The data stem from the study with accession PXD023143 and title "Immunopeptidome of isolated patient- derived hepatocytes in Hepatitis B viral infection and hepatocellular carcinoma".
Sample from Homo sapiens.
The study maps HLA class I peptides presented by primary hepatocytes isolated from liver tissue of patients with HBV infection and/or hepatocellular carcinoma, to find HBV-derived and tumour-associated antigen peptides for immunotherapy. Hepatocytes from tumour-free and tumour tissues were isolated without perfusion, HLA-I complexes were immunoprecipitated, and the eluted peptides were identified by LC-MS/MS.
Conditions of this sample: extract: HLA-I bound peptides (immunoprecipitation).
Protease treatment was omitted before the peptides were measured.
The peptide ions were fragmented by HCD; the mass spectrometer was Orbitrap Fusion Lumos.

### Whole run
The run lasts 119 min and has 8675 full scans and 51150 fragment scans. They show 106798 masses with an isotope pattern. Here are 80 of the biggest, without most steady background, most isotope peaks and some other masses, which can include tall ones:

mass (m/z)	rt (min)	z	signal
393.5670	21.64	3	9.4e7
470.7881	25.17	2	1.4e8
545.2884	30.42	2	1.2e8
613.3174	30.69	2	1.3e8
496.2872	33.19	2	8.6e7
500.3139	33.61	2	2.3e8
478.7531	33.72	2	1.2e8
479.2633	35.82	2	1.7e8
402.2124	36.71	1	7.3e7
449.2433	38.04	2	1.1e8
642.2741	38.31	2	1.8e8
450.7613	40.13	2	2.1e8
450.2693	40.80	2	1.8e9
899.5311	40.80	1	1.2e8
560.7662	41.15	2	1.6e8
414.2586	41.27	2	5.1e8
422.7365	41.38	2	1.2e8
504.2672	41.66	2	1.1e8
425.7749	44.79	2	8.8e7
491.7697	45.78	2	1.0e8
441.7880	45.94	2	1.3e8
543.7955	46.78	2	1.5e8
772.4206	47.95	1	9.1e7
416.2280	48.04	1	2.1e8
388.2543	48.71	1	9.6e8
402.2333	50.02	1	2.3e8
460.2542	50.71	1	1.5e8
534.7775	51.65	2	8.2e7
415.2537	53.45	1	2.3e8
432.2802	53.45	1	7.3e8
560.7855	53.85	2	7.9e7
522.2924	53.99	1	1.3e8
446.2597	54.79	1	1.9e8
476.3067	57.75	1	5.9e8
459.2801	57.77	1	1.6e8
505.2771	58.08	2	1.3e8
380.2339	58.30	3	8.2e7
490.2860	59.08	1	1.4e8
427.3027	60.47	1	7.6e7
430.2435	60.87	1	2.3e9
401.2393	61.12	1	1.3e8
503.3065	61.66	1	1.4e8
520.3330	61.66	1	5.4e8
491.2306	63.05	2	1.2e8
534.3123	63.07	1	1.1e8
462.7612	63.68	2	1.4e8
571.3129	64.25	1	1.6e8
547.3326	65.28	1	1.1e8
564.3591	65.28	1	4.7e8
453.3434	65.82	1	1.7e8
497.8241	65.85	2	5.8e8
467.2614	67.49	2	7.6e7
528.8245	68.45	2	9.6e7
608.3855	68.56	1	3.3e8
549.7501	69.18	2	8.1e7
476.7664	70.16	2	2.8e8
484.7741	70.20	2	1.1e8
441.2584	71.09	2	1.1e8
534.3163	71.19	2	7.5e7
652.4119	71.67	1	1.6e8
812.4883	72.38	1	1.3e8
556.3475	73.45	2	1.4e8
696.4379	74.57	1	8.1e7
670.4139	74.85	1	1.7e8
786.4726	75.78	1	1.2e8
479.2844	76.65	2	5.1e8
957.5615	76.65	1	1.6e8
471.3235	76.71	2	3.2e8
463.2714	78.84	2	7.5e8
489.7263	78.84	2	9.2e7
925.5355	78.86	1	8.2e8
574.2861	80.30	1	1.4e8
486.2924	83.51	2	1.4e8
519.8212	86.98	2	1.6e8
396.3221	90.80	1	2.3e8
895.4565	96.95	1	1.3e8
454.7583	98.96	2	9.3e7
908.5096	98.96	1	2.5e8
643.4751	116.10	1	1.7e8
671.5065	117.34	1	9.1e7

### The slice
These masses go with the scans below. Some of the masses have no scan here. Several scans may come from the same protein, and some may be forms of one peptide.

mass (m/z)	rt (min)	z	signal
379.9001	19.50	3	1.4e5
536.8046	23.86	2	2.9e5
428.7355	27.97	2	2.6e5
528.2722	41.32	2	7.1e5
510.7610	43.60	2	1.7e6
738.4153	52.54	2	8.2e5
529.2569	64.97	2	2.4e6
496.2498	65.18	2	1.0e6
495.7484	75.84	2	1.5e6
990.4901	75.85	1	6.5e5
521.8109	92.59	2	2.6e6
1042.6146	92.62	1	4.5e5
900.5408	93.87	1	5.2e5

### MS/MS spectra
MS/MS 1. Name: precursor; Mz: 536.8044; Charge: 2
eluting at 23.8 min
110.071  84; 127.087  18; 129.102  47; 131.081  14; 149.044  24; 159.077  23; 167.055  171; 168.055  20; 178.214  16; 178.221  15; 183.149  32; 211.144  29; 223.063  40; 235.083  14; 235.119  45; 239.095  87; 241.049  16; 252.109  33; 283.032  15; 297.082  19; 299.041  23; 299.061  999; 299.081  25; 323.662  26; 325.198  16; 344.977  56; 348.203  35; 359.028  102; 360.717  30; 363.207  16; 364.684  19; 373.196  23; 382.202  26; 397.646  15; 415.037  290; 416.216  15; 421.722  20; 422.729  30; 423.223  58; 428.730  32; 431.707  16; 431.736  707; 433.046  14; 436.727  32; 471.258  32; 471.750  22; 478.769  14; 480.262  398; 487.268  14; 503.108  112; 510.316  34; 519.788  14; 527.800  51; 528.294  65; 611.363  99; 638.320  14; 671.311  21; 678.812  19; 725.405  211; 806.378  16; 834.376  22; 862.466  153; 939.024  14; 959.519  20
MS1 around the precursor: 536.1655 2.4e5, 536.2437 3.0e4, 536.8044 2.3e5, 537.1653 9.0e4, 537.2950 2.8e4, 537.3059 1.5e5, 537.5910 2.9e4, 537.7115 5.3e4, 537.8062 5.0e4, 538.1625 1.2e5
Marked peaks:
| m/z | ion |
|---|---|
| 110.071 | immonium H |
| 183.149 | a2 |
| 211.144 | b2 |
| 235.119 | internal-PH |
| 252.109 | internal-HN |
| 348.203 | b3 |
| 363.207 | y6++ |
| 422.729 | y7-H2O++ |
| 423.223 | y7-NH3++ |
| 428.730 | b7++ |
| 431.736 | y7++ |
| 471.258 | y8-H2O++ |
| 471.750 | y8-NH3++ |
| 480.262 | y8++ |
| 510.316 | y4 |
| 527.800 | precursor-H2O++ |
| 528.294 | precursor-NH3++ |
| 611.363 | y5 |
| 725.405 | y6 |
| 862.466 | y7 |
| 959.519 | y8 |
Top candidate: LPHNTHRVV
Assignment confidence: near certain
Protein: GPI-anchor transamidase component GPAA1 (GPAA1, O43292)

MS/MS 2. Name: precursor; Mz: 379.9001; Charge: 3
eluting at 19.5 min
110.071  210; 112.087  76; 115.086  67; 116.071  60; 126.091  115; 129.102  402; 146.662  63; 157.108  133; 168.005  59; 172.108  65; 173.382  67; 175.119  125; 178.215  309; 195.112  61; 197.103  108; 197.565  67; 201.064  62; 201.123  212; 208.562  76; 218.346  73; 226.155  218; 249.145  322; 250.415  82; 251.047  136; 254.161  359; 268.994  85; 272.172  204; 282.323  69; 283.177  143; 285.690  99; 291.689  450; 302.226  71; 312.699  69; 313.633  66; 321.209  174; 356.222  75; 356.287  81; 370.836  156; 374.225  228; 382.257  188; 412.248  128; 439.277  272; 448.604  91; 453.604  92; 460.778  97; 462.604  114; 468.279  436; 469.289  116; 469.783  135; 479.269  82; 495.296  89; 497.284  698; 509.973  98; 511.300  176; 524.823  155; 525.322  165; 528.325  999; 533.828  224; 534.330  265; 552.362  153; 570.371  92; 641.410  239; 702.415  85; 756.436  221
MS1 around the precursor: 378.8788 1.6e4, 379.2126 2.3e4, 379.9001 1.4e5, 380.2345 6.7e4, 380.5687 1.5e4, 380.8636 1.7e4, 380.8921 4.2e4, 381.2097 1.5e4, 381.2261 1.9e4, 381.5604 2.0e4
Marked peaks:
| m/z | ion |
|---|---|
| 112.087 | immonium R-NH3 |
| 201.123 | y2-NH3 |
| 249.145 | b4++ |
| 254.161 | b2 |
| 321.209 | y6++ |
| 374.225 | precursor-NH3+++ |
| 382.257 | b3 |
| 412.248 | b7++ |
| 439.277 | internal-GRPK |
| 460.778 | b8++ |
| 469.289 | a4 |
| 479.269 | b4-H2O |
| 497.284 | b4 |
| 511.300 | y5-NH3 |
| 524.823 | b9++ |
| 525.322 | b9++ isotope |
| 528.325 | y5 |
| 641.410 | y6 |
| 756.436 | y7 |
Top candidate: RPKDIGRPKA
Assignment confidence: near certain
Protein: NEDD8-activating enzyme E1 catalytic subunit (UBA3, Q8TBC4)

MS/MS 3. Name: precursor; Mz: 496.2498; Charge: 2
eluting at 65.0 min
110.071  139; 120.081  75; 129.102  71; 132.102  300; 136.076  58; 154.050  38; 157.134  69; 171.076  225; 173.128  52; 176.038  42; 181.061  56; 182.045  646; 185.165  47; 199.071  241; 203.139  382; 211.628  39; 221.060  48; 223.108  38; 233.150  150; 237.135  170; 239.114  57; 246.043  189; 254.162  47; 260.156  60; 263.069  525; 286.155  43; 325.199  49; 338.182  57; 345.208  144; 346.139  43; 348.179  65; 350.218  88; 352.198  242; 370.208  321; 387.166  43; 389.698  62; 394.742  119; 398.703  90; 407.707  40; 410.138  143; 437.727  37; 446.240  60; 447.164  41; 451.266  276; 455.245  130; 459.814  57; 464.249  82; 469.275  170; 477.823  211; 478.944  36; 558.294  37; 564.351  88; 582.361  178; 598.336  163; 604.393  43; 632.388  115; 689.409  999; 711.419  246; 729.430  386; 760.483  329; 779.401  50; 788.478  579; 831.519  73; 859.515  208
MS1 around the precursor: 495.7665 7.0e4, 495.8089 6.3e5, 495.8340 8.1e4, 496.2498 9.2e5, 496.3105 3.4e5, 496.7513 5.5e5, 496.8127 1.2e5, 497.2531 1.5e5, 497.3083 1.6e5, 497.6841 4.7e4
Marked peaks:
| m/z | ion |
|---|---|
| 110.071 | immonium H |
| 120.081 | immonium F |
| 132.102 | y1 |
| 199.071 | b2-CH4SO |
| 233.150 | y2 |
| 263.069 | b2 |
| 338.182 | internal-VHT |
| 346.139 | b3-CH4SO |
| 350.218 | internal-IVH |
| 352.198 | y3-H2O |
| 370.208 | y3 |
| 410.138 | b3 |
| 451.266 | y4-H2O |
| 464.249 | precursor-CH4SO++ |
| 469.275 | y4 |
| 558.294 | b5-CH4SO |
| 564.351 | y5-H2O |
| 582.361 | y5 |
| 711.419 | y6-H2O |
| 729.430 | y6 |
Top candidate: DM[Oxidation]FIVHTI
Assignment confidence: near certain
Protein: Alpha-actinin-4 (ACTN4, O43707)

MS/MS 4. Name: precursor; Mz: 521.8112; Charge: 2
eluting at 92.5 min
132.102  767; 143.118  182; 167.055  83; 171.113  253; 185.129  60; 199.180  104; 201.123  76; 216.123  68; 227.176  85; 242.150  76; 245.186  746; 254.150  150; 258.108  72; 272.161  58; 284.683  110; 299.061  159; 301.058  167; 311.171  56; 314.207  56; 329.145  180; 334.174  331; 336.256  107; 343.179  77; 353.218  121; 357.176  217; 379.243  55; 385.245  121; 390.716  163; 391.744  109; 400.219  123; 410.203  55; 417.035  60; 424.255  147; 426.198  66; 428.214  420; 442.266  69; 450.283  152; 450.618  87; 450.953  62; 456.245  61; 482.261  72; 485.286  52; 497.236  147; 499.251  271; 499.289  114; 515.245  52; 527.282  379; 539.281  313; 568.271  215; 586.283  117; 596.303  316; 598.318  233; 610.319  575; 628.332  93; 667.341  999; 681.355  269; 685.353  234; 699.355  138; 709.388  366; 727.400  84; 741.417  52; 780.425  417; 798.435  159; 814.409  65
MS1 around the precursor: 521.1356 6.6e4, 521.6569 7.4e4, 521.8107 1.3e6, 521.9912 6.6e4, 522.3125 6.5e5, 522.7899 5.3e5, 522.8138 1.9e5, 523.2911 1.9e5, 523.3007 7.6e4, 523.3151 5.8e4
Marked peaks:
| m/z | ion |
|---|---|
| 132.102 | y1 |
| 143.118 | a2 |
| 171.113 | b2 |
| 201.123 | internal-SL |
| 227.176 | y2-H2O |
| 242.150 | b3 |
| 245.186 | y2 |
| 254.150 | internal-ASL-H2O |
| 258.108 | internal-AAD |
| 272.161 | internal-ASL |
| 314.207 | internal-SLL |
| 329.145 | internal-AADA |
| 357.176 | b4 |
| 385.245 | internal-ASLL |
| 400.219 | a5 |
| 410.203 | b5-H2O |
| 428.214 | b5 |
| 499.289 | a6 |
| 527.282 | b6 |
| 598.318 | b7 |
| 667.341 | b8-H2O |
| 685.353 | b8 |
| 780.425 | b9-H2O |
| 798.435 | b9 |
Top candidate: VAADAVASLLI
Assignment confidence: near certain
Protein: Hematopoietic cell signal transducer (HCST, Q9UBK5)

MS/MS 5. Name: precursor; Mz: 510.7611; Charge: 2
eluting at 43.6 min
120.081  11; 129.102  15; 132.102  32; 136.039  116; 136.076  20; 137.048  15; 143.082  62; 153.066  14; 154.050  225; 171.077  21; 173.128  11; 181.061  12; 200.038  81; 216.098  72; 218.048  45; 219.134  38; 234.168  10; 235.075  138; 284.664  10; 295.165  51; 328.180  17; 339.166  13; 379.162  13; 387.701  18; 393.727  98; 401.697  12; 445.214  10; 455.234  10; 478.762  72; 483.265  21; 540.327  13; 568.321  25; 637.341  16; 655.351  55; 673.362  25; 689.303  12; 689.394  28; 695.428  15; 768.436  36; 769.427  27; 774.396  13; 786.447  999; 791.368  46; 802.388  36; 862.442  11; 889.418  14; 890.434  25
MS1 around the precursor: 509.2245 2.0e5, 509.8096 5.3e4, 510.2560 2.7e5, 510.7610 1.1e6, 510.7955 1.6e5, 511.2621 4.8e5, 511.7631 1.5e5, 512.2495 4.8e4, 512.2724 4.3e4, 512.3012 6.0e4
Marked peaks:
| m/z | ion |
|---|---|
| 132.102 | y1 |
| 171.077 | b2-CH4SO |
| 219.134 | y2 |
| 235.075 | b2 |
| 393.727 | y7++ |
| 401.697 | b7++ |
| 445.214 | b8++ |
| 455.234 | internal-PSRN |
| 478.762 | precursor-CH4SO++ |
| 568.321 | internal-PSRNL |
| 655.351 | internal-PSRNLS |
| 689.303 | b6 |
| 689.394 | y6 |
| 768.436 | y7-H2O |
| 769.427 | y7-NH3 |
| 774.396 | a7 |
| 786.447 | y7 |
| 802.388 | b7 |
| 889.418 | b8 |
Top candidate: SM[Oxidation]PSRNLSL
Assignment confidence: near certain
Protein: Endothelial cell-selective adhesion molecule (ESAM, Q96AP7)

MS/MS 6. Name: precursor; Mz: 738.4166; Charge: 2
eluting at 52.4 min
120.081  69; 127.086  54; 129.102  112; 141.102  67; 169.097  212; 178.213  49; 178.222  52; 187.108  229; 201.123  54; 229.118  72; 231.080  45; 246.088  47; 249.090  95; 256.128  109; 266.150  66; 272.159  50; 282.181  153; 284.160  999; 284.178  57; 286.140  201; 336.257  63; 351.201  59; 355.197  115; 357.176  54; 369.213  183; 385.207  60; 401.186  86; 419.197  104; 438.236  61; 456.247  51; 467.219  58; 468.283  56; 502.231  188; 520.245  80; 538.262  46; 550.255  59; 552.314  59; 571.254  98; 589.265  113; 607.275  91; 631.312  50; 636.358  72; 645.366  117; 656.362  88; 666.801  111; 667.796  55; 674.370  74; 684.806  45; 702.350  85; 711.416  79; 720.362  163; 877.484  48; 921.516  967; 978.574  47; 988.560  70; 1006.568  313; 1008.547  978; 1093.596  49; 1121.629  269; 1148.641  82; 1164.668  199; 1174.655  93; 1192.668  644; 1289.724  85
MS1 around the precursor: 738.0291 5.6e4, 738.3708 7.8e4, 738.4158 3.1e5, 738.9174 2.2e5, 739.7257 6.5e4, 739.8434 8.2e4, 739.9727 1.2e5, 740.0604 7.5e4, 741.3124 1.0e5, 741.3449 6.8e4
Marked peaks:
| m/z | ion |
|---|---|
| 169.097 | b2-H2O |
| 187.108 | b2 |
| 201.123 | internal-LS |
| 256.128 | internal-SPA |
| 266.150 | b3-H2O |
| 272.159 | internal-ALS |
| 282.181 | internal-PAL |
| 284.160 | b3 |
| 286.140 | internal-SPT |
| 355.197 | b4 |
| 369.213 | internal-SPAL |
| 385.207 | y4 |
| 468.283 | b5 |
| 552.314 | y11-H2O++ |
| 636.358 | b13-H2O++ |
| 645.366 | b13++ |
| 921.516 | y9 |
| 1008.547 | y10 |
| 1121.629 | y11 |
| 1164.668 | a12 |
| 1174.655 | b12-H2O |
| 1192.668 | b12 |
| 1289.724 | b13 |
Top candidate: VSPALSPVRSPTPPA
Assignment confidence: near certain
Protein: Espin (ESPN, B1AK53)

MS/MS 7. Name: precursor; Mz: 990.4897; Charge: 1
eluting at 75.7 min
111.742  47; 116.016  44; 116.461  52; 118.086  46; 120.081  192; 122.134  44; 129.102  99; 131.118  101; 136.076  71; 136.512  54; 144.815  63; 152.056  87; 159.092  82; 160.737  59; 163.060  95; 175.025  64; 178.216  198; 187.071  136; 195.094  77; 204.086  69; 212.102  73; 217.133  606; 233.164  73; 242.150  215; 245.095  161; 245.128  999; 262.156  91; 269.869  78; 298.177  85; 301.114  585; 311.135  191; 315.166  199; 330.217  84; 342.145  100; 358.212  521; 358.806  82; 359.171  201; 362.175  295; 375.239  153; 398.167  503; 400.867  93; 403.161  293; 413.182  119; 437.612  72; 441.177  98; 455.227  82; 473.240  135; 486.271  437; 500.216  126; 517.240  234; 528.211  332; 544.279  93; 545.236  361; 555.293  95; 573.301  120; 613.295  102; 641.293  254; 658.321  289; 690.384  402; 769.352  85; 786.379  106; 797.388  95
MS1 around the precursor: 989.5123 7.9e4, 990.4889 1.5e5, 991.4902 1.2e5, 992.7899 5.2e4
Marked peaks:
| m/z | ion |
|---|---|
| 118.086 | y1 |
| 120.081 | immonium F |
| 187.071 | b2 |
| 301.114 | b3 |
| 315.166 | y3-H2O |
| 358.212 | internal-PFL |
| 359.171 | internal-NPF |
| 398.167 | b4 |
| 486.271 | internal-PFLQ |
| 517.240 | a5 |
| 528.211 | b5-NH3 |
| 545.236 | b5 |
| 573.301 | internal-PFLQS |
| 641.293 | b6-NH3 |
| 658.321 | b6 |
| 690.384 | y6 |
| 769.352 | b7-NH3 |
| 786.379 | b7 |
Top candidate: DANPFLQSV
Assignment confidence: near certain
Protein: Mediator of RNA polymerase II transcription subunit 15 (MED15, Q96RN5)

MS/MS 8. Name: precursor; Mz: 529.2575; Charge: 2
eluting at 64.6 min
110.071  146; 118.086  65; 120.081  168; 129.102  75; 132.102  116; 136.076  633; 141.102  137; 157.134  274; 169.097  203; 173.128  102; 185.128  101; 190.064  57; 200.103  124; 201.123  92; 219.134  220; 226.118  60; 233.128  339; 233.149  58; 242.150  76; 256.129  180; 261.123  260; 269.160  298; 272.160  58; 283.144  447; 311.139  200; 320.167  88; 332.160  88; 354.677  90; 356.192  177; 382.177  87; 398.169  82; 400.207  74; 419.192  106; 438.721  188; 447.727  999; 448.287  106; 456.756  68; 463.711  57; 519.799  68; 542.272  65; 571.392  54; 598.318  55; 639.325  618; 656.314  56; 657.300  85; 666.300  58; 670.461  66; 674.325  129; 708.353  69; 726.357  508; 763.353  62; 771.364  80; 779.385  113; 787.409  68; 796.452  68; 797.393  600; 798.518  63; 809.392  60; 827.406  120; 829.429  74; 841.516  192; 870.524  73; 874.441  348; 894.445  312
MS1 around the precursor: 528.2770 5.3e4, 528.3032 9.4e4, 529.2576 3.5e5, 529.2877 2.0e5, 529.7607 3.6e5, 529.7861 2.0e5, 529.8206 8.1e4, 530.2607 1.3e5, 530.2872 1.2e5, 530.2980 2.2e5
Marked peaks:
| m/z | ion |
|---|---|
| 110.071 | immonium H |
| 132.102 | y1 |
| 136.076 | immonium Y |
| 141.102 | internal-PA-CO |
| 169.097 | internal-PA |
| 233.128 | a2 |
| 256.129 | internal-PAS |
| 261.123 | b2 |
| 269.160 | y2 |
| 320.167 | y5++ |
| 332.160 | b3 |
| 354.677 | y6-H2O++ |
| 356.192 | y3 |
| 419.192 | b4 |
| 438.721 | y8-H2O++ |
| 447.727 | y8++ |
| 463.711 | b8++ |
| 542.272 | y4 |
| 639.325 | y5 |
| 726.357 | y6 |
| 779.385 | y7-H2O |
| 797.393 | y7 |
| 894.445 | y8 |
Top candidate: YPASPWSHI
Assignment confidence: near certain
Protein: Serine/threonine-protein kinase D2 (PRKD2, Q9BZL6)

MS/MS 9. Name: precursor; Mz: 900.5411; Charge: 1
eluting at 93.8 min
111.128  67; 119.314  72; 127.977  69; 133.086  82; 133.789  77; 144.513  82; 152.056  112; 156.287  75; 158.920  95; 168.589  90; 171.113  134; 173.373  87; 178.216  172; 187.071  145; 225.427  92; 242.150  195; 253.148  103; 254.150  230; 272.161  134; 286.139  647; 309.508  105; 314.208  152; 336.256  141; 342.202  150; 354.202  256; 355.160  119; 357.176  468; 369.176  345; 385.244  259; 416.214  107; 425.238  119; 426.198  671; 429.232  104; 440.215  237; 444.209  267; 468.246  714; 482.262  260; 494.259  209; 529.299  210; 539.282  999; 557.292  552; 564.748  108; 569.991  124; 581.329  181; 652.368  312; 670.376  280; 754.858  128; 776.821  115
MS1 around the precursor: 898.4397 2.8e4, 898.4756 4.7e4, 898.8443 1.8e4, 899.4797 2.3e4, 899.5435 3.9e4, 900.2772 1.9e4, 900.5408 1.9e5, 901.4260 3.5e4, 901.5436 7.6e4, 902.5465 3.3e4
Marked peaks:
| m/z | ion |
|---|---|
| 171.113 | internal-AV |
| 187.071 | b2 |
| 242.150 | internal-AVA |
| 254.150 | internal-ASL-H2O |
| 272.161 | internal-ASL |
| 286.139 | b3 |
| 314.208 | internal-SLL |
| 357.176 | b4 |
| 385.244 | internal-ASLL |
| 416.214 | a5 |
| 426.198 | b5-H2O |
| 444.209 | b5 |
| 529.299 | a6 |
| 539.282 | b6-H2O |
| 557.292 | b6 |
| 652.368 | b7-H2O |
| 670.376 | b7 |
Top candidate: DAVASLLIV
Assignment confidence: very likely
Protein: Hematopoietic cell signal transducer (HCST, Q9UBK5)

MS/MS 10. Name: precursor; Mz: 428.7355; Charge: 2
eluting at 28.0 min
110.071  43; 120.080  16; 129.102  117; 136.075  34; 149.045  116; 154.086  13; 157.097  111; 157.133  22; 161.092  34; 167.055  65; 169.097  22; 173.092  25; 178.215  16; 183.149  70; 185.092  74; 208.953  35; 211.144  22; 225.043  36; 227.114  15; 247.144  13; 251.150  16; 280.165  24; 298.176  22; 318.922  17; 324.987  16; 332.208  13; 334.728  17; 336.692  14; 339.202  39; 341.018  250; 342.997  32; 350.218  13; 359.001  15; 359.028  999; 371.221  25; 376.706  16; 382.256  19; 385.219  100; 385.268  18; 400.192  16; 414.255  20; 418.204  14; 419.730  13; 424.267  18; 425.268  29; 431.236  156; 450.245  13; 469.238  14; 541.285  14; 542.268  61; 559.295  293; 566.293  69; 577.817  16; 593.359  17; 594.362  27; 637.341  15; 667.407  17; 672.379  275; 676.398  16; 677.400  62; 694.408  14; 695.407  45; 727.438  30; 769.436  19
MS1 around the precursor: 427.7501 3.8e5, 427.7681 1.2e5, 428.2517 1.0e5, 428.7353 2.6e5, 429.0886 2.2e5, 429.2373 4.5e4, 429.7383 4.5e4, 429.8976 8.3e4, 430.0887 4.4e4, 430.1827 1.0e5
Marked peaks:
| m/z | ion |
|---|---|
| 157.097 | a2 |
| 185.092 | b2 |
| 280.165 | b3-H2O |
| 298.176 | b3 |
| 336.692 | y7++ |
| 339.202 | internal-PLQ |
| 376.706 | y8-NH3++ |
| 385.219 | y8++ |
| 419.730 | precursor-H2O++ |
| 431.236 | y5 |
| 542.268 | y6-NH3 |
| 559.295 | y6 |
| 672.379 | y7 |
| 769.436 | y8 |
Top candidate: SPLQGRAGA
Assignment confidence: very likely
Protein: GPI-anchor transamidase component GPAA1 (GPAA1, O43292)

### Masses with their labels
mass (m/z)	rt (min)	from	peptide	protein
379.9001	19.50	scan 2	RPKDIGRPKA	UBA3
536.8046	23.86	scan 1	LPHNTHRVV	GPAA1
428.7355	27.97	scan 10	SPLQGRAGA	GPAA1
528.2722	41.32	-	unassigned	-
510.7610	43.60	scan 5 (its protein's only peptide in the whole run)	SM[Oxidation]PSRNLSL	ESAM (rests on one peptide)
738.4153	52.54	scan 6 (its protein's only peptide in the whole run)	VSPALSPVRSPTPPA	ESPN (rests on one peptide)
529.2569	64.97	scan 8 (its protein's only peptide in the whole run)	YPASPWSHI	PRKD2 (rests on one peptide)
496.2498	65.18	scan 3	DM[Oxidation]FIVHTI	ACTN4
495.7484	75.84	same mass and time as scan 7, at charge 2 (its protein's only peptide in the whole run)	DANPFLQSV	MED15 (rests on one peptide)
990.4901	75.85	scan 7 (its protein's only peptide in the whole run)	DANPFLQSV	MED15 (rests on one peptide)
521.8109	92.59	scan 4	VAADAVASLLI	HCST
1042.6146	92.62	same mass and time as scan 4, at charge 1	VAADAVASLLI	HCST
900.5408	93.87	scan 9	DAVASLLIV	HCST

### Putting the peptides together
- Scans 1 and 10: 2 peptides of GPI-anchor transamidase component GPAA1 (GPAA1, O43292). These scans cover residues 210-218 and 478-486 of its 621 residues.
- Scans 4 and 9: 2 peptides of Hematopoietic cell signal transducer (HCST, Q9UBK5). These scans cover residues 54-65 of its 93 residues.